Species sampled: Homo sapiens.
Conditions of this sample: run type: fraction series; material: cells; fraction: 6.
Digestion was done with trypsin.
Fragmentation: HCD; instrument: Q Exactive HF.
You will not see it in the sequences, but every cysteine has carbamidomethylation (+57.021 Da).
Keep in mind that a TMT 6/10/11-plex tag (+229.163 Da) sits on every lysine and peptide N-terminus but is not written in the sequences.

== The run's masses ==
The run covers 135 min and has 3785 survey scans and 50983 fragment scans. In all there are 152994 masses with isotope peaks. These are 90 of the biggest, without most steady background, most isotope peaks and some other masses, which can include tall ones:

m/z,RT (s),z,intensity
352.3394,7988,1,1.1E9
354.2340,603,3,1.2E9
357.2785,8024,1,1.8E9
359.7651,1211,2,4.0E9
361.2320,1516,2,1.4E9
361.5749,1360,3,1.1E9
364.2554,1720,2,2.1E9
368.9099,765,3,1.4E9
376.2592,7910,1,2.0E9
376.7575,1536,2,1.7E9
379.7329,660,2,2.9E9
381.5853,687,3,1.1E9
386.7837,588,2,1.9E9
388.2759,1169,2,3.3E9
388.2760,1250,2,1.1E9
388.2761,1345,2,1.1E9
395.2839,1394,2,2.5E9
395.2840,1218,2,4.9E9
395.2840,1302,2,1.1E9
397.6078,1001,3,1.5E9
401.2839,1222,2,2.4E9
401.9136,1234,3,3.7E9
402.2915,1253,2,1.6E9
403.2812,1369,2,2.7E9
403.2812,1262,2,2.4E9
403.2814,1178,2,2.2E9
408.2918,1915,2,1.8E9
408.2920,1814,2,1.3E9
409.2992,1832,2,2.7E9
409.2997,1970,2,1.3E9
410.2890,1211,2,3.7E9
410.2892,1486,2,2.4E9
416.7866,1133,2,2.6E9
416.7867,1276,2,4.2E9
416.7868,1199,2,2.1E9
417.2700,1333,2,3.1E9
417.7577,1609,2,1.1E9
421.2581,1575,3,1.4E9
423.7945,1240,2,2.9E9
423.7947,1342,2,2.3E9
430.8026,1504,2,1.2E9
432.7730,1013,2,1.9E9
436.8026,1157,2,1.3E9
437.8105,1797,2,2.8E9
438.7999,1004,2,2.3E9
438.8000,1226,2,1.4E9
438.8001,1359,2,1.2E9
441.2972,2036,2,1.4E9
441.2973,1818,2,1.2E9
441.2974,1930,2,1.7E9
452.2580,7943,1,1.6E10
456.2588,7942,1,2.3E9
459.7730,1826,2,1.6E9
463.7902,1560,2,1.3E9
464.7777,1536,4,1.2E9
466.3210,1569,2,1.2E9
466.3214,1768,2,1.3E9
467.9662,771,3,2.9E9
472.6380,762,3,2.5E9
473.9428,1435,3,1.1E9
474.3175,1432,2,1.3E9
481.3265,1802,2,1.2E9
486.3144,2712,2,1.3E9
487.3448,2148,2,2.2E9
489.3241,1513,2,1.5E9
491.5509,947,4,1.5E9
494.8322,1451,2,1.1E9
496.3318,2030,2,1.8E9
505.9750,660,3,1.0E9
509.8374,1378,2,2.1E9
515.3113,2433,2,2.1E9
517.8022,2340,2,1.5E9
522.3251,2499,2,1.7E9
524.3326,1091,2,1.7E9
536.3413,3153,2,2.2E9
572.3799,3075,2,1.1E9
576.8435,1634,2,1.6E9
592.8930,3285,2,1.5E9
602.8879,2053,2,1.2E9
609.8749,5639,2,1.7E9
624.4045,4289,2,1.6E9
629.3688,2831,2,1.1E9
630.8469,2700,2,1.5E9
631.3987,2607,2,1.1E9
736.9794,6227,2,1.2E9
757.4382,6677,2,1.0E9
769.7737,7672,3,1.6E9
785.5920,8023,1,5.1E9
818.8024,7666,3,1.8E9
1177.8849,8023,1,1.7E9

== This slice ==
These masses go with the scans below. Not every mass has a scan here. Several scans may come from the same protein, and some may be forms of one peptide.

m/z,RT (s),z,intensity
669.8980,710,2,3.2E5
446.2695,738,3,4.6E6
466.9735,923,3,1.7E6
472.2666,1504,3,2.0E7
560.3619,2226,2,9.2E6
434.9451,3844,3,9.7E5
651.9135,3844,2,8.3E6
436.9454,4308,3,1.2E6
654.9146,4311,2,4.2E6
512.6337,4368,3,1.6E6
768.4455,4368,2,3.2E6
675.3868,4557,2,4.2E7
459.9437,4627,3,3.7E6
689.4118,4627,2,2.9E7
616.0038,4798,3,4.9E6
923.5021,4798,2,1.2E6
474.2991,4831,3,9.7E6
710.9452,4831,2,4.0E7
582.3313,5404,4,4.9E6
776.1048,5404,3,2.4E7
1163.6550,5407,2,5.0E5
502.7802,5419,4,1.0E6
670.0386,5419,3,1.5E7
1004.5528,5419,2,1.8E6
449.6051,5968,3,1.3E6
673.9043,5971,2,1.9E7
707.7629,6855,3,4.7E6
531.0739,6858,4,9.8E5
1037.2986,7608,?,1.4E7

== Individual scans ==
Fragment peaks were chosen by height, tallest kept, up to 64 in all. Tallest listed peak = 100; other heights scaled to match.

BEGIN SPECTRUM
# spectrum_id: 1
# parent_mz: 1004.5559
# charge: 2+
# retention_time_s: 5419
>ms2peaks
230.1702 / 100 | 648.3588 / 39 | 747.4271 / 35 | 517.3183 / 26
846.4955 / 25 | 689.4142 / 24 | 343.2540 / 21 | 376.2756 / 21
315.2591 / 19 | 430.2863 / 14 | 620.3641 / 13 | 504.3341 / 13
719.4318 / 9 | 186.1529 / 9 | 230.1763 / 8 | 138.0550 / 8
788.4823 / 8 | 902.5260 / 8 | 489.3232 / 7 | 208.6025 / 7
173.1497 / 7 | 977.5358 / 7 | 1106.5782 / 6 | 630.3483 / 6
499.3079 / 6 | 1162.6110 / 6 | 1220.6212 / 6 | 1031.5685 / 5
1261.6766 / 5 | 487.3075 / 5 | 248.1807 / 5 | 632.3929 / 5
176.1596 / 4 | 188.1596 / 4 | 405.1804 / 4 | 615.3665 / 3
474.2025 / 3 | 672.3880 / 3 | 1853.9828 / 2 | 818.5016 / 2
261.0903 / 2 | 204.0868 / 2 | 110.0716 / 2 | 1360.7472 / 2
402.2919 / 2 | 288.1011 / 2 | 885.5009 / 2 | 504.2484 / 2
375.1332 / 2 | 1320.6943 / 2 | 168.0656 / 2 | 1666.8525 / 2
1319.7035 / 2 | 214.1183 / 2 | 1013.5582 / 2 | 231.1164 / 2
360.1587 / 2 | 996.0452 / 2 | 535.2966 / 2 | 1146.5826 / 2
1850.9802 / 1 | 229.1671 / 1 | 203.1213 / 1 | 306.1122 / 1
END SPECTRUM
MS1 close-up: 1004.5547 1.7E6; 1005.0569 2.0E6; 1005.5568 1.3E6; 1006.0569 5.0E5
Rank 1: ISSMVVMENVGQQK
Estimated probability: 0.99
From: ATP-dependent DNA helicase Q1 (RECQL, P46063)
Peak annotations: 203.12 (internal-MV-CO); 214.12 (internal-NV); 230.17 (tag ion); 231.12 (internal-MV); 261.09 (internal-ME); 288.10 (internal-SSM-H2O); 306.11 (internal-SSM); 315.26 (a_1+); 343.25 (b_1+); 360.16 (internal-VME); 375.13 (internal-MEN); 376.28 (y_1+); 402.29 (a_2+); 405.18 (internal-SSMV); 430.29 (b_2+); 474.20 (internal-VMEN); 487.31 (y_2-NH3+); 489.32 (a_3+); 499.31 (b_3-H2O+); 504.33 (y_2+); 517.32 (b_3+); 615.37 (y_3-NH3+); 620.36 (a_4+); 630.35 (b_4-H2O+); 632.39 (y_3+); 648.36 (b_4+); 672.39 (y_4-NH3+); 689.41 (y_4+); 719.43 (a_5+); 747.43 (b_5+); 788.48 (y_5+); 818.50 (a_6+); 846.50 (b_6+); 885.50 (y_6-NH3+); 902.53 (y_6+); 977.54 (b_7+); 996.05 (prec-NH3++); 1013.56 (y_7-H2O+); 1031.57 (y_7+); 1106.58 (b_8+); 1162.61 (y_8+); 1220.62 (b_9+); 1261.68 (y_9+); 1360.75 (y_10+)

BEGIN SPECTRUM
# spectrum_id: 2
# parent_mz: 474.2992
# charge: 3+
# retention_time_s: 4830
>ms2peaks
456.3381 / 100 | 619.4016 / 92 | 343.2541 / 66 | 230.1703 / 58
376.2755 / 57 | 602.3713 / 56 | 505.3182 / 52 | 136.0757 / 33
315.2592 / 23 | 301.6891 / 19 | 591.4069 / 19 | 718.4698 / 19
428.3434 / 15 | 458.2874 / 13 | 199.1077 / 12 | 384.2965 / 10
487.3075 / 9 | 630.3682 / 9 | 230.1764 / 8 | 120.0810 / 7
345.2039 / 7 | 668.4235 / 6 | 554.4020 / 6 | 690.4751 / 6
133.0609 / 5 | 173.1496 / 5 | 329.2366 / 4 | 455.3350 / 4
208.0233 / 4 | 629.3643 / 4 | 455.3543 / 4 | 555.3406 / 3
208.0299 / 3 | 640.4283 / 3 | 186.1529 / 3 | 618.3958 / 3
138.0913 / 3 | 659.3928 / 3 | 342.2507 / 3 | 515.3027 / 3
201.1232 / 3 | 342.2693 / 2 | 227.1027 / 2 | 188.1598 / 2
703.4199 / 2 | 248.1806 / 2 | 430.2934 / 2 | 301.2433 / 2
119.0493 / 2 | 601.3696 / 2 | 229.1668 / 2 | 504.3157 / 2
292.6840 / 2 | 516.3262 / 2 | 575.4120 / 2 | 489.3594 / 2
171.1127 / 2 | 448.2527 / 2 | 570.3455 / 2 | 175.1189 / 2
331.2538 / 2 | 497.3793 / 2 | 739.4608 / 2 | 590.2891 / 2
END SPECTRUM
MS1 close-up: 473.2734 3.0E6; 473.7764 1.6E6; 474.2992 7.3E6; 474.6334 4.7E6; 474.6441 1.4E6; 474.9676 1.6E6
Rank 1: LIYVTPEK
Estimated probability: 0.85
Other contenders: LLYVTPEK (prob. 0.10)
Leucine and isoleucine cannot be told apart here.
From: ATP-dependent DNA helicase Q1 (RECQL, P46063) (or a close relative)
Peak annotations (best match): 136.08 (immonium Y); 171.11 (internal-TP-CO); 199.11 (internal-TP); 201.12 (internal-VT); 227.10 (internal-PE); 230.17 (tag ion); 292.68 (y_3-H2O++); 301.69 (y_3++); 315.26 (a_1+); 343.25 (b_1+); 376.28 (y_1+); 428.34 (a_2+); 456.34 (b_2+); 487.31 (y_2-H2O+); 505.32 (y_2+); 591.41 (a_3+); 602.37 (y_3+); 619.40 (b_3+); 690.48 (a_4+); 703.42 (y_4+); 718.47 (b_4+)

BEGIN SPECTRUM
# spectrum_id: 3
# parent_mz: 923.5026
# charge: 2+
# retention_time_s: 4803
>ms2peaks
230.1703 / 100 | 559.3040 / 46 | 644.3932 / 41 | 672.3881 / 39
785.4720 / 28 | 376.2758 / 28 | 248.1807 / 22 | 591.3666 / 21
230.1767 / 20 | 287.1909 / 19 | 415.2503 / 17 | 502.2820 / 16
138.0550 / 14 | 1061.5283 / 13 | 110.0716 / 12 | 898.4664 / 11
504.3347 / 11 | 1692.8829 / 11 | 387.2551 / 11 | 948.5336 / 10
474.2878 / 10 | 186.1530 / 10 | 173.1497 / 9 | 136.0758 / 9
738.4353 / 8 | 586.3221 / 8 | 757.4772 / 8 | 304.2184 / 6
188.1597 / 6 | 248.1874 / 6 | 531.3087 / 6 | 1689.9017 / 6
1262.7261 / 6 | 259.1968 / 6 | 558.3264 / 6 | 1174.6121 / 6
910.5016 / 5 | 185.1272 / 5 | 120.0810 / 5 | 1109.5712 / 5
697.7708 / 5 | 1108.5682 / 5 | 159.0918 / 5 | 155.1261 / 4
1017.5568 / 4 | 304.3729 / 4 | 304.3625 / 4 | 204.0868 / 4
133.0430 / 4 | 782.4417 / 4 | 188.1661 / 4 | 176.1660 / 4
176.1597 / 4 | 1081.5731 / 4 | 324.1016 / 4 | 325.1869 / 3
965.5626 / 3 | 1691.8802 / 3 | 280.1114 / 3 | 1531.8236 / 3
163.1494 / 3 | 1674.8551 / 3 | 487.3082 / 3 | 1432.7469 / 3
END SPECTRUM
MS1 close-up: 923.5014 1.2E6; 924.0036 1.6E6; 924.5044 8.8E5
Rank 1: GQSGIIYCFSQK
Estimated probability: 0.99
From: ATP-dependent DNA helicase Q1 (RECQL, P46063)
Peak annotations: 120.08 (immonium F); 133.04 (immonium C(cam)); 136.08 (immonium Y); 230.17 (tag ion); 259.20 (a_1+); 287.19 (b_1+); 324.10 (internal-YC); 376.28 (y_1+); 387.26 (a_2+); 415.25 (b_2+); 474.29 (a_3+); 487.31 (y_2-NH3+); 502.28 (b_3+); 504.33 (y_2+); 531.31 (a_4+); 559.30 (b_4+); 591.37 (y_3+); 644.39 (a_5+); 672.39 (b_5+); 738.44 (y_4+); 757.48 (a_6+); 785.47 (b_6+); 898.47 (y_5+); 948.53 (b_7+); 1061.53 (y_6+); 1108.57 (b_8+); 1109.57 (b_8+ 13C); 1174.61 (y_7+)

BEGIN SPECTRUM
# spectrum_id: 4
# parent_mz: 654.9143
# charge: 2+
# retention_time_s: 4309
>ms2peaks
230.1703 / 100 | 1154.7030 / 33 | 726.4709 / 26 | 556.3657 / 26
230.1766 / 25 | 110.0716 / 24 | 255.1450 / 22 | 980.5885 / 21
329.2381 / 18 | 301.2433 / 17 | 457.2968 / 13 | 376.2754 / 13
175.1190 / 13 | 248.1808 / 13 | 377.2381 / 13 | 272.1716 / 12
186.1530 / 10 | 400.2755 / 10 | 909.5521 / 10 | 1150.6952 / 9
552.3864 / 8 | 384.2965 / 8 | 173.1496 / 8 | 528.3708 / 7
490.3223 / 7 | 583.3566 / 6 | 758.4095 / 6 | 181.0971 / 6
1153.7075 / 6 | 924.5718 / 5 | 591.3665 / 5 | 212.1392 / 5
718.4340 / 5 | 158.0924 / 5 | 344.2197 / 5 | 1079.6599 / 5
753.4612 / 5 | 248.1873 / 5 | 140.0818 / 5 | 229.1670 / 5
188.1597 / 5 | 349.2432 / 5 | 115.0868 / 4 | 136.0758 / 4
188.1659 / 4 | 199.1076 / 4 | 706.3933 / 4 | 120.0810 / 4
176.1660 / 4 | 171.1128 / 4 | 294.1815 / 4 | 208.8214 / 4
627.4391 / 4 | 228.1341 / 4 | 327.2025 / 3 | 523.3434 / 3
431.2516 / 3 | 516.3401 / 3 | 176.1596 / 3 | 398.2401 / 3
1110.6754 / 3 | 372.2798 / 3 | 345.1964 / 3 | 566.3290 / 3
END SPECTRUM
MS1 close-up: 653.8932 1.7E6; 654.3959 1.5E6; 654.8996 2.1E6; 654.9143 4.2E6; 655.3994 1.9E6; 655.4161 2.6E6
Rank 1: VAGVVAPTLPR
Estimated probability: 0.99
From: ATP-dependent DNA helicase Q1 (RECQL, P46063)
Peak annotations: 158.09 (y_1-NH3+); 175.12 (y_1+); 228.13 (internal-AGV); 230.17 (tag ion); 255.15 (y_2-NH3+); 272.17 (y_2+); 301.24 (a_1+); 327.20 (internal-AGVV); 329.24 (b_1+); 372.28 (a_2+); 377.24 (y_7++); 400.28 (b_2+); 457.30 (b_3+); 528.37 (a_4+); 556.37 (b_4+); 566.33 (y_5-NH3+); 583.36 (y_5+); 726.47 (b_6+); 753.46 (y_7+); 909.55 (y_9+); 924.57 (b_8+); 980.59 (y_10+)

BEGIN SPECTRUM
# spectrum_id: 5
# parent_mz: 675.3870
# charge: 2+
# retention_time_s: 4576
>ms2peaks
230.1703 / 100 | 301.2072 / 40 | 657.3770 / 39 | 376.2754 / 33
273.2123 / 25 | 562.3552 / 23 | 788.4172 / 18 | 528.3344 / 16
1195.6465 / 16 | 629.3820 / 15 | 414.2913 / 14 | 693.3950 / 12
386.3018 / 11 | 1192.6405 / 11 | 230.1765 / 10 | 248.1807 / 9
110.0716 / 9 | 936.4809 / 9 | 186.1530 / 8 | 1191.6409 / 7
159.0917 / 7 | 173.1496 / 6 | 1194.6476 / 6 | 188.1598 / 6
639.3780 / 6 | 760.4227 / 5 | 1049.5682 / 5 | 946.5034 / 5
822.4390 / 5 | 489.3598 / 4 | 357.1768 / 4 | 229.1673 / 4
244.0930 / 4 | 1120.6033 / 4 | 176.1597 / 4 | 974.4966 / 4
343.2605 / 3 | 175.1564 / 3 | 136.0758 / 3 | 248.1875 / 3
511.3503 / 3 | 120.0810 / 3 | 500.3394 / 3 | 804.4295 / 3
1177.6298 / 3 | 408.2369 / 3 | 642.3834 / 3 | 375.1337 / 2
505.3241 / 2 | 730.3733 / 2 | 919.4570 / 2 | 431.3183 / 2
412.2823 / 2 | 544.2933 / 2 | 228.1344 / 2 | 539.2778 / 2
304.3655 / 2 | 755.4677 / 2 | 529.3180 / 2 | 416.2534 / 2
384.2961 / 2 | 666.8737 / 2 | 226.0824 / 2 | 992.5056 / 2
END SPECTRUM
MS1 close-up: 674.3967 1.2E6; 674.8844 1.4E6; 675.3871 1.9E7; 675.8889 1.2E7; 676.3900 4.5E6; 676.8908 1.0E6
Rank 1: ALNEMWK
Estimated probability: 0.99
From: Sister chromatid cohesion protein PDS5 homolog A (PDS5A, Q29RF7) (or a close relative)
Peak annotations: 159.09 (immonium W); 226.08 (internal-NE-H2O); 228.13 (internal-LN); 230.17 (tag ion); 244.09 (internal-NE); 273.21 (a_1+); 301.21 (b_1+); 357.18 (internal-LNE); 375.13 (internal-NEM); 376.28 (y_1+); 414.29 (b_2+); 500.34 (a_3+); 528.33 (b_3+); 562.36 (y_2+); 629.38 (a_4+); 657.38 (b_4+); 666.87 (prec-NH3++); 693.40 (y_3+); 760.42 (a_5+); 788.42 (b_5+); 804.43 (y_4-H2O+); 822.44 (y_4+); 919.46 (y_5-NH3+); 936.48 (y_5+); 946.50 (a_6+); 974.50 (b_6+); 1049.57 (y_6+)

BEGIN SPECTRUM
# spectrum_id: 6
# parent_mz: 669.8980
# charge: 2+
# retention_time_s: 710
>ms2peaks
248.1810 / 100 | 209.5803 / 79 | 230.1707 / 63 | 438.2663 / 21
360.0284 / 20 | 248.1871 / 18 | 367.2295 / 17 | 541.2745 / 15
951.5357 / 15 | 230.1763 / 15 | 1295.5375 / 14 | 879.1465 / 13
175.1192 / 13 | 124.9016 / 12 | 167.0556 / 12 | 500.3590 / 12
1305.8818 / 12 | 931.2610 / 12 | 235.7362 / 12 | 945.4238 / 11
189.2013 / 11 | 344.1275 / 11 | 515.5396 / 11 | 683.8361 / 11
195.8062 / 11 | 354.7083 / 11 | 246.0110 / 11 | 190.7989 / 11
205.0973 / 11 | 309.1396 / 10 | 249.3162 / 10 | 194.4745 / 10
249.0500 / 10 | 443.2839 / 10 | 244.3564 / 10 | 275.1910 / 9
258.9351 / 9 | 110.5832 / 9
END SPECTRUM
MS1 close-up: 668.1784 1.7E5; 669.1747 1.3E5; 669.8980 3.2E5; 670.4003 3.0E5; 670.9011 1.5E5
Rank 1: no confident match

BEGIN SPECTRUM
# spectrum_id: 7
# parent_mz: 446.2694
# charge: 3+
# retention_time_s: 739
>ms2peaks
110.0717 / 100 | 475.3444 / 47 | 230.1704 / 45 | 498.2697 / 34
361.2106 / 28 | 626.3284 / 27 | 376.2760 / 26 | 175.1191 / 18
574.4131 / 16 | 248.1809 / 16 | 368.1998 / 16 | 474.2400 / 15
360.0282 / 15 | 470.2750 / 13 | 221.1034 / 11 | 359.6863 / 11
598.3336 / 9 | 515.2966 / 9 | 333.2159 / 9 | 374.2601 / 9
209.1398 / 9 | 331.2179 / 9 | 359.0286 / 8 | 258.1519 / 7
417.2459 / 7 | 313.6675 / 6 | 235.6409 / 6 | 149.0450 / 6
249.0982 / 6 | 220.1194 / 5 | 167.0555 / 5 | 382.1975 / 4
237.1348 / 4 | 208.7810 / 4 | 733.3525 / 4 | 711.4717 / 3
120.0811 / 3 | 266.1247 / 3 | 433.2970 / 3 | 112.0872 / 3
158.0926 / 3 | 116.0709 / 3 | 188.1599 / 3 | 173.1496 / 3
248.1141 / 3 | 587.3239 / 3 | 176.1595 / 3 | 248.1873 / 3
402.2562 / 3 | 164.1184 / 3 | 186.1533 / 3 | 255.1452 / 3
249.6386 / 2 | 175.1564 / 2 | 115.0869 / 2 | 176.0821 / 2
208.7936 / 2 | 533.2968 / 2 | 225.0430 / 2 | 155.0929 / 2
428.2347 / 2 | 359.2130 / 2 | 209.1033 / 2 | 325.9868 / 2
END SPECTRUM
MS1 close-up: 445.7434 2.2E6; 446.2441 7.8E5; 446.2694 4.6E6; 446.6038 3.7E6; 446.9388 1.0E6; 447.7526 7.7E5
Rank 1: MHQHVVK
Estimated probability: 0.99
From: Type 1 phosphatidylinositol 4,5-bisphosphate 4-phosphatase (PIP4P1, Q86T03)
Peak annotations: 110.07 (immonium H); 209.14 (internal-HV-CO); 230.17 (tag ion); 237.13 (internal-HV); 249.64 (b_2++); 266.12 (internal-HQ); 313.67 (b_3++); 333.22 (a_1+); 361.21 (b_1+); 376.28 (y_1+); 382.20 (b_4++); 470.28 (a_2+); 475.34 (y_2+); 498.27 (b_2+); 574.41 (y_3+); 598.33 (a_3+); 626.33 (b_3+); 711.47 (y_4+)

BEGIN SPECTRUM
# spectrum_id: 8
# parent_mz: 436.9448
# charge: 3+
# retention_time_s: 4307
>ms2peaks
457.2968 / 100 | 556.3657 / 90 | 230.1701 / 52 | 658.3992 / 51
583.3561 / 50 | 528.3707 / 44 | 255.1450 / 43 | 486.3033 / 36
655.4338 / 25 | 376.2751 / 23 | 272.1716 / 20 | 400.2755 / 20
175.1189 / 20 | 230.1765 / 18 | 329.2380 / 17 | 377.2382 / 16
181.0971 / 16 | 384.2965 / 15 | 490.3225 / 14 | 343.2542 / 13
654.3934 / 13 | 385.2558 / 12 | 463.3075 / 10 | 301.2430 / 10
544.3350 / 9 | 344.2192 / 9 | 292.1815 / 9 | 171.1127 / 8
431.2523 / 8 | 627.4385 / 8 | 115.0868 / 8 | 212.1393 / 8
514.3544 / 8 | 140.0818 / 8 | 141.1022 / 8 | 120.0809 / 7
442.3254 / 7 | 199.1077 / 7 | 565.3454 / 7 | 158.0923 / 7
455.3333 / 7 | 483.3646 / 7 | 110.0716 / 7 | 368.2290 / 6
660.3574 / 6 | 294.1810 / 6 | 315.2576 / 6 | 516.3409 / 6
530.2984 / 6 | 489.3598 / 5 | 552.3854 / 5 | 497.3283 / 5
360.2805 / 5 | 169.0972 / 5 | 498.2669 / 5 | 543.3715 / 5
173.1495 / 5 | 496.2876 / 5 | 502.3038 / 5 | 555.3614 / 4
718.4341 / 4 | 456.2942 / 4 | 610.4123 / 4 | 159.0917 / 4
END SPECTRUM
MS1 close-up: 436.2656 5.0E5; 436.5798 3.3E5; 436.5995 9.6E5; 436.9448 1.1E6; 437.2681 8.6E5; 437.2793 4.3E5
Same neutral mass as scan 4, in a different charge state and at about the same time. Shared peaks include that scan's b_1+, b_2+, b_3+, b_4+, y_1+, y_2+, y_5+ and y_7++.
Rank 1: VAGVVAPTLPR
Estimated probability: 0.99
From: ATP-dependent DNA helicase Q1 (RECQL, P46063)
Peak annotations: 141.10 (internal-AP-CO); 158.09 (y_1-NH3+); 169.10 (internal-AP); 171.11 (internal-VA); 175.12 (y_1+); 181.10 (internal-PT-H2O); 199.11 (internal-PT); 230.17 (tag ion); 255.15 (y_2-NH3+); 272.17 (y_2+); 292.18 (y_5++); 301.24 (a_1+); 329.24 (b_1+); 368.23 (y_3-NH3+); 377.24 (y_7++); 385.26 (y_3+); 400.28 (b_2+); 457.30 (b_3+); 486.30 (y_4+); 528.37 (a_4+); 556.37 (b_4+); 565.35 (y_5-H2O+); 583.36 (y_5+); 627.44 (a_5+); 654.39 (y_6+); 655.43 (b_5+)

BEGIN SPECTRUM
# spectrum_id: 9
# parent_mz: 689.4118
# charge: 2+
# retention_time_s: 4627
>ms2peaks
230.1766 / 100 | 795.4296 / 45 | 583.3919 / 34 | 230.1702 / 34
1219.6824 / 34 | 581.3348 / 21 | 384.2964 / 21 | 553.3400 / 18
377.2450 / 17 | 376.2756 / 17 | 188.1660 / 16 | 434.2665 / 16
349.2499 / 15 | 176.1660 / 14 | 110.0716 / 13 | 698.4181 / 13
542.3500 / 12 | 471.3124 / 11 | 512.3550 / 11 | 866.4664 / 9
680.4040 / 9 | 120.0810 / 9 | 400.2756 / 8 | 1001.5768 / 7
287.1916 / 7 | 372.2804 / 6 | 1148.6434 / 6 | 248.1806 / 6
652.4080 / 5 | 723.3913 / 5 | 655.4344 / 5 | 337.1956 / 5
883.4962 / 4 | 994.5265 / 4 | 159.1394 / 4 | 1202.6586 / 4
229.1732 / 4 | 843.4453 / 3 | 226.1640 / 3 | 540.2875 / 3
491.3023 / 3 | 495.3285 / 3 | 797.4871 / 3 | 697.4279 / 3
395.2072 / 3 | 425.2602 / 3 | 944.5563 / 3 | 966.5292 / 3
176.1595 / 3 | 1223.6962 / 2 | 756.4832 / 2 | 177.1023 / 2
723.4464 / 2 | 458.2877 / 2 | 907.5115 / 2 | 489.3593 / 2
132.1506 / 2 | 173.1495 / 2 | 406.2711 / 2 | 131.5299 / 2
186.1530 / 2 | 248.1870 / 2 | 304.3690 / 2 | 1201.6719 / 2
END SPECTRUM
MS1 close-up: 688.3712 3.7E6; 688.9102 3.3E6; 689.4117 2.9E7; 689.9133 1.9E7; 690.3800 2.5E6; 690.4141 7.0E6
Rank 1: GLAAITMDK
Estimated probability: 0.90
From: Intermembrane lipid transfer protein VPS13C (VPS13C, Q709C8)
Peak annotations: 230.17 (tag ion); 287.19 (b_1+); 372.28 (a_2+); 376.28 (y_1+); 400.28 (b_2+); 471.31 (b_3+); 491.30 (y_2+); 542.35 (b_4+); 655.43 (b_5+); 680.40 (prec-H2O++); 723.39 (y_4+); 756.48 (b_6+); 907.51 (y_6+)

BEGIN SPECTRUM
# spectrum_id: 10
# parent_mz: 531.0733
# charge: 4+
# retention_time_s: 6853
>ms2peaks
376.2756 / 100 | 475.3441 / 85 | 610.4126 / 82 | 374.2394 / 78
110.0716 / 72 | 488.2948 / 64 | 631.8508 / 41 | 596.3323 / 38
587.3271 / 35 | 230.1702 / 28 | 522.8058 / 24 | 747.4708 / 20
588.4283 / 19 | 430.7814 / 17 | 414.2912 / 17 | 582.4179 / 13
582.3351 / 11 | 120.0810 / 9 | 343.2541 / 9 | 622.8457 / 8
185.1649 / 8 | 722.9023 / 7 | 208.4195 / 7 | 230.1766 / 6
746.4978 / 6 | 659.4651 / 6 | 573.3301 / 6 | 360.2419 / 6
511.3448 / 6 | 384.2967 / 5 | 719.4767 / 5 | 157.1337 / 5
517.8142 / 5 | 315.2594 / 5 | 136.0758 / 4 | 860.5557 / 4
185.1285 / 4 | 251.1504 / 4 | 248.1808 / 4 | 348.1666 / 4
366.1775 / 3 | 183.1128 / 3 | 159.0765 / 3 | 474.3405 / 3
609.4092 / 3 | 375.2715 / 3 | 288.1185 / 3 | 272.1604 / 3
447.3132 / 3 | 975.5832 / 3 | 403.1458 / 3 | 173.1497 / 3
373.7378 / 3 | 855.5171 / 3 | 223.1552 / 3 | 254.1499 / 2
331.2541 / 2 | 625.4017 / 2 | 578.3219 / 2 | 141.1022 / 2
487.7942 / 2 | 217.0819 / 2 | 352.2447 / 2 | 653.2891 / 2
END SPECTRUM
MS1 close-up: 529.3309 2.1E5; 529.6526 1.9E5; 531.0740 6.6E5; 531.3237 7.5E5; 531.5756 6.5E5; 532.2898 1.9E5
Rank 1: IAPVHIDSEAISALVK
Estimated probability: 0.99
From: Sister chromatid cohesion protein PDS5 homolog A (PDS5A, Q29RF7)
Peak annotations: 110.07 (immonium H); 157.13 (internal-AI-CO); 159.08 (internal-SA); 185.13 (internal-AI); 217.08 (internal-SE); 223.16 (internal-HI-CO); 230.17 (tag ion); 251.15 (internal-HI); 254.15 (internal-AIS-H2O); 272.16 (internal-AIS); 288.12 (internal-SEA); 315.26 (a_1+); 343.25 (b_1+); 366.18 (internal-HID); 374.24 (b_5++); 376.28 (y_1+); 403.15 (internal-DSEA); 414.29 (b_2+); 430.78 (b_6++); 475.34 (y_2+); 488.29 (b_7++); 511.34 (b_3+); 522.81 (b_8-H2O++); 582.42 (a_4+); 587.33 (b_9-H2O++); 588.43 (y_3+); 596.33 (b_9++); 610.41 (b_4+); 622.85 (b_10-H2O++); 631.85 (b_10++); 659.47 (y_4+); 719.48 (a_5+); 722.90 (b_12-H2O++); 746.50 (y_5+); 747.47 (b_5+); 860.56 (b_6+); 975.58 (b_7+)

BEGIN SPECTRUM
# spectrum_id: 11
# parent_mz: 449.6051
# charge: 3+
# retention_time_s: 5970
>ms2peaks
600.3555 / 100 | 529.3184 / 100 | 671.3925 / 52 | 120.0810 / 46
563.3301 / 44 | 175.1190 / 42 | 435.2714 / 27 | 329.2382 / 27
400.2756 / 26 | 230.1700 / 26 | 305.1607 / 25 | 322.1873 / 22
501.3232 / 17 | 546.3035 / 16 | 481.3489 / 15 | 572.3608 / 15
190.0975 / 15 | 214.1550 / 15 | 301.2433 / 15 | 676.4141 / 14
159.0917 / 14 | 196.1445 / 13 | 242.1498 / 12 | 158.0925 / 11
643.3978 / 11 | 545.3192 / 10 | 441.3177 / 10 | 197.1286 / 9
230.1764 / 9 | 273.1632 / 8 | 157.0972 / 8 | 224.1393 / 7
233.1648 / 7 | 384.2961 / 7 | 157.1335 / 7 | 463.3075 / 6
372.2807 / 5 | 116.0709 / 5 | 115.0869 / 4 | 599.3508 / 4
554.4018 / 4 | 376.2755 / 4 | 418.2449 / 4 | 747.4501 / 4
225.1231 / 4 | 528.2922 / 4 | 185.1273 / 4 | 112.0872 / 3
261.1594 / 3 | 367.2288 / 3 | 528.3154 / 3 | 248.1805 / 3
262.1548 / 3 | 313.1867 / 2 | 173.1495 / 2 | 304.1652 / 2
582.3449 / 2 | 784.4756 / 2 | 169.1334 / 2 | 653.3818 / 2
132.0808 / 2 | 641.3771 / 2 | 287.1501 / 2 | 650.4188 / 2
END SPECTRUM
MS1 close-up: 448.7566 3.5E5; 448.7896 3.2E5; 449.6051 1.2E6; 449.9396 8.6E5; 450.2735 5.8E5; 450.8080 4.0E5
Rank 1: VAEAAIQIFR
Estimated probability: 0.99
From: Sister chromatid cohesion protein PDS5 homolog A (PDS5A, Q29RF7)
Peak annotations: 112.09 (immonium R-NH3); 120.08 (immonium F); 157.13 (internal-AI-CO); 158.09 (y_1-NH3+); 175.12 (y_1+); 185.13 (internal-AI); 214.16 (internal-IQ-CO); 230.17 (tag ion); 233.16 (internal-IF-CO); 242.15 (internal-IQ); 261.16 (internal-IF); 301.24 (a_1+); 305.16 (y_2-NH3+); 313.19 (internal-AIQ); 322.19 (y_2+); 329.24 (b_1+); 372.28 (a_2+); 400.28 (b_2+); 418.24 (y_3-NH3+); 435.27 (y_3+); 501.32 (a_3+); 529.32 (b_3+); 545.32 (y_4-H2O+); 546.30 (y_4-NH3+); 563.33 (y_4+); 572.36 (a_4+); 582.34 (b_4-H2O+); 600.36 (b_4+); 643.40 (a_5+); 653.38 (b_5-H2O+); 671.39 (b_5+); 676.41 (y_5+); 747.45 (y_6+); 784.48 (b_6+)

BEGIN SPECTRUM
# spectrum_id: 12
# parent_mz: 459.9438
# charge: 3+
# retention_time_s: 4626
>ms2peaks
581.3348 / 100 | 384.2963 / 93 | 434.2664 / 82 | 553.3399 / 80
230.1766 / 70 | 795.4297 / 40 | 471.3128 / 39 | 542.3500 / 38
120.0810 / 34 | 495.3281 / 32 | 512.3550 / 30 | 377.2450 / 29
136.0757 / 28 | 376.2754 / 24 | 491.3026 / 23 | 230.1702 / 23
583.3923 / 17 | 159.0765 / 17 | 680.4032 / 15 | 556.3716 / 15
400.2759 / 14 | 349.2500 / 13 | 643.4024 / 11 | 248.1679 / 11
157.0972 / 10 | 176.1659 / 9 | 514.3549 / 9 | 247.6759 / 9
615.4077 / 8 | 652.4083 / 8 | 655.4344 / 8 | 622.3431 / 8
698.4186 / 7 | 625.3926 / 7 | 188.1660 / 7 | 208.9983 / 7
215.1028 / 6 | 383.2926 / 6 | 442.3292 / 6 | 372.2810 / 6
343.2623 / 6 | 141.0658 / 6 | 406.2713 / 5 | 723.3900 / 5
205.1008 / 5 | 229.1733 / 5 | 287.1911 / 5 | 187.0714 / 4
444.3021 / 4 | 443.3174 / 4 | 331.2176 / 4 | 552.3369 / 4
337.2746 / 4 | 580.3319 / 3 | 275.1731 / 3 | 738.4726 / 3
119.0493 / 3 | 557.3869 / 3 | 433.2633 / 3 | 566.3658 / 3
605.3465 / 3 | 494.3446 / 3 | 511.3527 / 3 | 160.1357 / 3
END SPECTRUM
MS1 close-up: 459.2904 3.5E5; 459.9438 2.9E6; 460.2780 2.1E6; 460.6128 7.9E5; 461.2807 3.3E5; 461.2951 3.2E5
Same neutral mass as scan 9, in a different charge state and at about the same time. The peaks in common include that scan's b_1+, b_2+, b_3+, b_4+, b_5+, y_1+, y_2+ and y_4+.
Rank 1: GLAAITMDK
Estimated probability: 0.99
From: Intermembrane lipid transfer protein VPS13C (VPS13C, Q709C8)
Peak annotations: 230.17 (tag ion); 287.19 (b_1+); 372.28 (a_2+); 376.28 (y_1+); 400.28 (b_2+); 443.32 (a_3+); 471.31 (b_3+); 491.30 (y_2+); 514.35 (a_4+); 542.35 (b_4+); 622.34 (y_3+); 655.43 (b_5+); 723.39 (y_4+); 738.47 (b_6-H2O+)

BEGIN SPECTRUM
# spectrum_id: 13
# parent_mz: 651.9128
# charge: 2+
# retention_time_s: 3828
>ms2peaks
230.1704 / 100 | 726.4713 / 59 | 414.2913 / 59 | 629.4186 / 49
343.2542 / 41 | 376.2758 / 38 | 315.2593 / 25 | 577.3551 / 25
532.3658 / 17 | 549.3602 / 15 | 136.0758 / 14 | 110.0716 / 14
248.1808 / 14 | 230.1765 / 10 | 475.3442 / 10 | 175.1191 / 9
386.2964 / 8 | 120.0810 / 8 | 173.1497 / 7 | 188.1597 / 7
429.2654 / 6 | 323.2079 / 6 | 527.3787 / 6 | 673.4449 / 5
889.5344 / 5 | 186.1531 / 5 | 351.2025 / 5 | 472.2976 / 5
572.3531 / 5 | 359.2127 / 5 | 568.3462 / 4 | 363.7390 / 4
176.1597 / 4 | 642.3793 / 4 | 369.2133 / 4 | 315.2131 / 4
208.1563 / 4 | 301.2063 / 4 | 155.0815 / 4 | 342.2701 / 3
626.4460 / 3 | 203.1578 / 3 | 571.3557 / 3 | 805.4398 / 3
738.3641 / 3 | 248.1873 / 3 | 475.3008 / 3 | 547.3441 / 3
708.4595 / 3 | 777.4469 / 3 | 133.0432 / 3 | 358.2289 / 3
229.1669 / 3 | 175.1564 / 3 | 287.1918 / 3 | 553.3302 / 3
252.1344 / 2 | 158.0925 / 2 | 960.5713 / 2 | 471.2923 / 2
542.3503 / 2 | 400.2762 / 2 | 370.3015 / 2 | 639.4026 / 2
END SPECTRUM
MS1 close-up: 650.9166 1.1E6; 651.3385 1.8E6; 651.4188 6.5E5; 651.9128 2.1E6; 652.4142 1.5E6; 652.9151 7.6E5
Rank 1: IAYPPGVK
Estimated probability: 0.99
From: Sister chromatid cohesion protein PDS5 homolog A (PDS5A, Q29RF7)
Peak annotations: 136.08 (immonium Y); 155.08 (internal-PG); 230.17 (tag ion); 252.13 (internal-PPG); 315.21 (y_4++); 315.26 (a_1+); 343.25 (b_1+); 351.20 (internal-PPGV); 363.74 (y_5++); 376.28 (y_1+); 386.30 (a_2+); 414.29 (b_2+); 475.34 (y_2+); 532.37 (y_3+); 549.36 (a_3+); 577.36 (b_3+); 629.42 (y_4+); 726.47 (y_5+); 889.53 (y_6+); 960.57 (y_7+)

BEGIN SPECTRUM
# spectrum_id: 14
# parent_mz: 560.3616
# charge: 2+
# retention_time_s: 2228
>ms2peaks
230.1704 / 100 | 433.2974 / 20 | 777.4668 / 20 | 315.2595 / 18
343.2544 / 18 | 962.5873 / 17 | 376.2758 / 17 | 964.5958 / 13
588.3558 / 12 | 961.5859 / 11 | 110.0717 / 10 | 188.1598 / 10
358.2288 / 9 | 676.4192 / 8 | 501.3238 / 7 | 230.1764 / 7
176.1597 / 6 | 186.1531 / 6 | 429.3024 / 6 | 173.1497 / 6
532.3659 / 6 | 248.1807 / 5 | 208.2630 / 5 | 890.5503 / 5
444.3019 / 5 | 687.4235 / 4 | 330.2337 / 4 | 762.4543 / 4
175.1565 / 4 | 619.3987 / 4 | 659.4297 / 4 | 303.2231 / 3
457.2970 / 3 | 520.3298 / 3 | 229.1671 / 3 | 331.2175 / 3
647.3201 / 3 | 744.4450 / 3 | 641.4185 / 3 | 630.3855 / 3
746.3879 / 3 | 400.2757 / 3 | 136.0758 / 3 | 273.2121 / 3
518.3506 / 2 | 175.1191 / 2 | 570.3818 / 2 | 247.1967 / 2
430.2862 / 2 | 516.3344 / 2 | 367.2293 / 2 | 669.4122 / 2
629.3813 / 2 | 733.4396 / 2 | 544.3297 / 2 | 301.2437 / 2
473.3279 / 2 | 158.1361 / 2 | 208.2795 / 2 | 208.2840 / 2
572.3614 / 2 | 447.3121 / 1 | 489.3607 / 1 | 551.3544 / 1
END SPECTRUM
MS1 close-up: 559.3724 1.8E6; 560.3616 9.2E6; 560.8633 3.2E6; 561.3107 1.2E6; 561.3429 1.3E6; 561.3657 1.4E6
Rank 1: ITGSVGK
Estimated probability: 0.99
From: Intermembrane lipid transfer protein VPS13C (VPS13C, Q709C8)
Peak annotations: 230.17 (tag ion); 315.26 (a_1+); 343.25 (b_1+); 376.28 (y_1+); 433.30 (y_2+); 444.30 (b_2+); 473.33 (a_3+); 501.32 (b_3+); 532.37 (y_3+); 551.35 (prec-H2O++); 588.36 (b_4+); 619.40 (y_4+); 659.43 (a_5+); 669.41 (b_5-H2O+); 676.42 (y_5+); 687.42 (b_5+); 744.45 (b_6+); 777.47 (y_6+)

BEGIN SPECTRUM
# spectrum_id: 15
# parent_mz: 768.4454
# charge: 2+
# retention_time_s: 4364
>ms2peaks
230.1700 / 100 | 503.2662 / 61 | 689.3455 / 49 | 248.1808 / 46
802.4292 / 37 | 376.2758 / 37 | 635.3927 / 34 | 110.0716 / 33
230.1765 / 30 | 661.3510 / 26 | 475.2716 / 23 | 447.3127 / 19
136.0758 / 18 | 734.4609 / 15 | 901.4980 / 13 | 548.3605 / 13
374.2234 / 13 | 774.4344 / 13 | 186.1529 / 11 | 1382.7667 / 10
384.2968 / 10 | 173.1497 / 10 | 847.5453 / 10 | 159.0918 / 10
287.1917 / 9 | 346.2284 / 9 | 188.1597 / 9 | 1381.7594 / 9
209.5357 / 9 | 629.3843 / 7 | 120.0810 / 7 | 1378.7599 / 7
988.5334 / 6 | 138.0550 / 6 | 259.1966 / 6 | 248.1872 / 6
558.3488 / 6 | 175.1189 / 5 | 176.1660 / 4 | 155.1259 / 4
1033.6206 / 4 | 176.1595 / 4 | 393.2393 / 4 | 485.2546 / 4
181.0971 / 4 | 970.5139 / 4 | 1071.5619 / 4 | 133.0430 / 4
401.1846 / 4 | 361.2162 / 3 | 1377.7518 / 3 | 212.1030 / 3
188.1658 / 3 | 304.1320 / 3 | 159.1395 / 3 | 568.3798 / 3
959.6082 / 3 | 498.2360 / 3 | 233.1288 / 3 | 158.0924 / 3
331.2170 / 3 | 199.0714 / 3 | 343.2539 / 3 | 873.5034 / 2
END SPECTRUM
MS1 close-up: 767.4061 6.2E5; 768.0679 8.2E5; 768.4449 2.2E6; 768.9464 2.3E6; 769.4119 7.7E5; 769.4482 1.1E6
Rank 1: GSEWLVSTAK
Estimated probability: 0.99
From: Nondiscriminating glutamyl-tRNA synthetase EARS2, mitochondrial (EARS2, Q5JPH6)
Peak annotations: 159.09 (immonium W); 230.17 (tag ion); 259.20 (a_1+); 287.19 (b_1+); 346.23 (a_2+); 374.22 (b_2+); 376.28 (y_1+); 447.31 (y_2+); 475.27 (a_3+); 485.25 (b_3-H2O+); 503.27 (b_3+); 548.36 (y_3+); 635.39 (y_4+); 661.35 (a_4+); 689.35 (b_4+); 734.46 (y_5+); 774.43 (a_5+); 802.43 (b_5+); 847.55 (y_6+); 873.50 (a_6+); 901.50 (b_6+); 970.51 (b_7-H2O+); 988.53 (b_7+); 1033.62 (y_7+); 1071.56 (b_8-H2O+)

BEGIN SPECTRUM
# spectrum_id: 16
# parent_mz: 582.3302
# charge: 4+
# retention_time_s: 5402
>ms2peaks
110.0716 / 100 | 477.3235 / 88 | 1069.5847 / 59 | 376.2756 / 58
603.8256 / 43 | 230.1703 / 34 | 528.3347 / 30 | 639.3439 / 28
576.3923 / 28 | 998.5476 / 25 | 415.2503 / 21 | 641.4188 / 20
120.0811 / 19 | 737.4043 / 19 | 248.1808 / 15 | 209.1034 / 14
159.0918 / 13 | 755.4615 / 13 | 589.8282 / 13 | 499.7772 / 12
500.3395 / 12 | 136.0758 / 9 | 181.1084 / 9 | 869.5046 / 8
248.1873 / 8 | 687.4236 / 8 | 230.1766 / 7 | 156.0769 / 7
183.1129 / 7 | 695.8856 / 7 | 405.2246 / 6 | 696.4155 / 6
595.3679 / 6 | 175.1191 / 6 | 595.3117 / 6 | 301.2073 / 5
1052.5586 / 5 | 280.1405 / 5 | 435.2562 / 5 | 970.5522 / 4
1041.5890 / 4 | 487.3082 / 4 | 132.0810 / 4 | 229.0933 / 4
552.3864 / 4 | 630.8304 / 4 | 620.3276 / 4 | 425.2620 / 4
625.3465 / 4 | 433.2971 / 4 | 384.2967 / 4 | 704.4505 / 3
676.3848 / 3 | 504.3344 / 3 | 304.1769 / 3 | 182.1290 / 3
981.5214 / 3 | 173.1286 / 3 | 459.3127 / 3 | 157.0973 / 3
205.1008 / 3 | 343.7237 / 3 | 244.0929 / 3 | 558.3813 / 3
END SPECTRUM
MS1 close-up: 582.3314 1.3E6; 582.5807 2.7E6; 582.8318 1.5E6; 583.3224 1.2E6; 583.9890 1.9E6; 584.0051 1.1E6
Rank 1: ANLLNNEAHAITMQVTK
Estimated probability: 0.99
From: ATP-dependent DNA helicase Q1 (RECQL, P46063)
Peak annotations: 110.07 (immonium H); 181.11 (internal-AH-CO); 209.10 (internal-AH); 229.09 (internal-NN); 230.17 (tag ion); 244.09 (internal-NE); 280.14 (internal-AHA); 301.21 (b_1+); 343.72 (y_4-H2O++); 376.28 (y_1+); 415.25 (b_2+); 459.31 (y_2-H2O+); 477.32 (y_2+); 500.34 (a_3+); 528.33 (b_3+); 558.38 (y_3-H2O+); 576.39 (y_3+); 595.31 (b_9-NH3++); 603.83 (b_9++); 630.83 (b_10-NH3++); 639.34 (b_10++); 641.42 (b_4+); 687.42 (y_4-NH3+); 695.89 (b_11++); 704.45 (y_4+); 737.40 (b_12-H2O++); 755.46 (b_5+); 869.50 (b_6+); 970.55 (a_7+); 981.52 (b_7-NH3+); 998.55 (b_7+); 1041.59 (a_8+); 1052.56 (b_8-NH3+); 1069.58 (b_8+)

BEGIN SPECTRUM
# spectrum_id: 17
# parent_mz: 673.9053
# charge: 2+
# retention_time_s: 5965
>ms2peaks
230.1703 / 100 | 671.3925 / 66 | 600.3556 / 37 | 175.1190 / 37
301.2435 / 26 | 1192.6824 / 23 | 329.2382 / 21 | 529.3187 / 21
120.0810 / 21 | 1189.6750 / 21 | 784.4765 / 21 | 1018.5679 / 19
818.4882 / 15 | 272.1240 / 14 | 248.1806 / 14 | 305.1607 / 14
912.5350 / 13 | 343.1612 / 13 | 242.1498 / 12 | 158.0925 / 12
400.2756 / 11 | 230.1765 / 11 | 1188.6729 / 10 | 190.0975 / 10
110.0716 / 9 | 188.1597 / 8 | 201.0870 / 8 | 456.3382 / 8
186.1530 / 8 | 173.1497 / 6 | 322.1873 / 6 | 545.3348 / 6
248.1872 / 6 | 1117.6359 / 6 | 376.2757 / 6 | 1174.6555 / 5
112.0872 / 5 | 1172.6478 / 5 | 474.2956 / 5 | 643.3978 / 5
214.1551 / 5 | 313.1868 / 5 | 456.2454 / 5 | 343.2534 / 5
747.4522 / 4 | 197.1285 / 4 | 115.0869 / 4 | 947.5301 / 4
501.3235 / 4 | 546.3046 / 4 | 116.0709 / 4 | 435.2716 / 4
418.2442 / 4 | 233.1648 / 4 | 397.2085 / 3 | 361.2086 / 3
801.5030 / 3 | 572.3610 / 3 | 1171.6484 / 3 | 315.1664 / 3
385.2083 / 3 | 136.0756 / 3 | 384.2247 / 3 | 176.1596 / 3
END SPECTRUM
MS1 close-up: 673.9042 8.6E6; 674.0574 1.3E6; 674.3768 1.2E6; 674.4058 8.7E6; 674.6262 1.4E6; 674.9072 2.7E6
Same neutral mass as scan 11, in a different charge state and at about the same time. Recurring here: that scan's b_3+, b_4+, b_5+, b_6+, y_1+, y_2+, y_3+ and y_6+.
Rank 1: VAEAAIQIFR
Estimated probability: 0.99
From: Sister chromatid cohesion protein PDS5 homolog A (PDS5A, Q29RF7)
Peak annotations: 112.09 (immonium R-NH3); 120.08 (immonium F); 158.09 (y_1-NH3+); 175.12 (y_1+); 201.09 (internal-AE); 214.16 (internal-IQ-CO); 230.17 (tag ion); 242.15 (internal-IQ); 272.12 (internal-AEA); 301.24 (a_1+); 305.16 (y_2-NH3+); 313.19 (internal-AIQ); 322.19 (y_2+); 329.24 (b_1+); 343.16 (internal-AEAA); 384.22 (internal-AAIQ); 385.21 (internal-EAAI); 400.28 (b_2+); 418.24 (y_3-NH3+); 435.27 (y_3+); 501.32 (a_3+); 529.32 (b_3+); 546.30 (y_4-NH3+); 572.36 (a_4+); 600.36 (b_4+); 643.40 (a_5+); 671.39 (b_5+); 747.45 (y_6+); 784.48 (b_6+); 818.49 (y_7+); 912.54 (b_7+); 947.53 (y_8+); 1018.57 (y_9+)

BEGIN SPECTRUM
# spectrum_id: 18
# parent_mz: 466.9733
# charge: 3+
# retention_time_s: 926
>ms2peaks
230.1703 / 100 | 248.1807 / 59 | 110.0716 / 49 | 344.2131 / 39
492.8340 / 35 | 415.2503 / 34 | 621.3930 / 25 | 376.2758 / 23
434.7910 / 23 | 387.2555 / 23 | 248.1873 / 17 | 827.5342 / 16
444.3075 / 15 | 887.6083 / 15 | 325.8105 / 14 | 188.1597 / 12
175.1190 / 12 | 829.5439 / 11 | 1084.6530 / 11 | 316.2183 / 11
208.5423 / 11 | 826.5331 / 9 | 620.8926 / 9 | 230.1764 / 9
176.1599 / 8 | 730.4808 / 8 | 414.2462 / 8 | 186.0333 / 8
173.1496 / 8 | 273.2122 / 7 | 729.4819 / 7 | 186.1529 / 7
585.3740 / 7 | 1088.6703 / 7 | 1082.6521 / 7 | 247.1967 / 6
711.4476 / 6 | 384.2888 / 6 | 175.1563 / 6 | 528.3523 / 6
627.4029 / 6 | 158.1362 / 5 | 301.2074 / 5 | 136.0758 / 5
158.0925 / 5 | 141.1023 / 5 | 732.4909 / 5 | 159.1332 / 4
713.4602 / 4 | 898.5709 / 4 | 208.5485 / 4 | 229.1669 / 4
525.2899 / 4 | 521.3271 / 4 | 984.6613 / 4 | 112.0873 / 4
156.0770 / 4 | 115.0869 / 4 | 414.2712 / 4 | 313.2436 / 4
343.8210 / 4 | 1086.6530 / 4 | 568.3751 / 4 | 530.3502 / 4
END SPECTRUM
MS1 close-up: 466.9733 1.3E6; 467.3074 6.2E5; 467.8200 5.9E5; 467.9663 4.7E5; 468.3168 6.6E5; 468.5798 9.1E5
Rank 1: NAPPGKK
Estimated probability: 0.98
From: Type 1 phosphatidylinositol 4,5-bisphosphate 4-phosphatase (PIP4P1, Q86T03)
Peak annotations: 230.17 (tag ion); 316.22 (a_1+); 344.21 (b_1+); 376.28 (y_1+); 387.26 (a_2+); 415.25 (b_2+); 444.31 (y_4++); 492.83 (y_5++); 528.35 (y_6++); 887.61 (y_4+); 984.66 (y_5+)

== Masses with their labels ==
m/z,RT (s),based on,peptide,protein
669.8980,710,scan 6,unlabelled,-
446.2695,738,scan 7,MHQHVVK,PIP4P1
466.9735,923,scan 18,NAPPGKK,PIP4P1
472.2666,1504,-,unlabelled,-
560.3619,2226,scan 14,ITGSVGK,VPS13C
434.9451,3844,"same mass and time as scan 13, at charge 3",IAYPPGVK,PDS5A
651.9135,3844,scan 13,IAYPPGVK,PDS5A
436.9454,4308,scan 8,VAGVVAPTLPR,RECQL
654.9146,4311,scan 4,VAGVVAPTLPR,RECQL
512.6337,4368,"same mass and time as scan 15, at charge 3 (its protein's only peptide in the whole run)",GSEWLVSTAK,EARS2 (rests on one peptide)
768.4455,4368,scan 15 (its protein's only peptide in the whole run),GSEWLVSTAK,EARS2 (rests on one peptide)
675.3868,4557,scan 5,ALNEMWK,PDS5A (or a close relative)
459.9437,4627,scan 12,GLAAITMDK,VPS13C
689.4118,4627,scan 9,GLAAITMDK,VPS13C
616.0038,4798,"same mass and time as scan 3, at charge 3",GQSGIIYCFSQK,RECQL
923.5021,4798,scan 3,GQSGIIYCFSQK,RECQL
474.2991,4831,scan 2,LIYVTPEK,RECQL (or a close relative)
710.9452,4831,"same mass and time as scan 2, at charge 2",LIYVTPEK,RECQL (or a close relative)
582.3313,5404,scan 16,ANLLNNEAHAITMQVTK,RECQL
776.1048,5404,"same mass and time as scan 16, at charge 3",ANLLNNEAHAITMQVTK,RECQL
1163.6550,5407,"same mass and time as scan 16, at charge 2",ANLLNNEAHAITMQVTK,RECQL
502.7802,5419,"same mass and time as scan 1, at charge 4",ISSMVVMENVGQQK,RECQL
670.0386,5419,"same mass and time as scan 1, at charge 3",ISSMVVMENVGQQK,RECQL
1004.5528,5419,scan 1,ISSMVVMENVGQQK,RECQL
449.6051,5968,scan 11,VAEAAIQIFR,PDS5A
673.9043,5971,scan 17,VAEAAIQIFR,PDS5A
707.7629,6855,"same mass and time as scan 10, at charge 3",IAPVHIDSEAISALVK,PDS5A
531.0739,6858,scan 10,IAPVHIDSEAISALVK,PDS5A
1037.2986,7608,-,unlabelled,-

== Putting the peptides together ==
- Scans 1, 2, 3, 4, 8 and 16: 5 peptides of ATP-dependent DNA helicase Q1 (RECQL, P46063). These scans cover residues 186-193, 314-325, 426-439, 529-539 and 576-592 of its 649 residues. 1 of the peptides could also come from a close relative.
- Scans 5, 10, 11, 13 and 17: 4 peptides of Sister chromatid cohesion protein PDS5 homolog A (PDS5A, Q29RF7). These scans cover residues 23-30, 501-507, 618-633 and 694-703 of its 1337 residues. 1 of the peptides could also come from a close relative.
- Scans 7 and 18: 2 peptides of Type 1 phosphatidylinositol 4,5-bisphosphate 4-phosphatase (PIP4P1, Q86T03). These scans cover residues 97-103 and 115-121 of its 277 residues.
- Scans 9, 12 and 14: 2 peptides of Intermembrane lipid transfer protein VPS13C (VPS13C, Q709C8). These scans cover residues 3481-3496 of its 3753 residues.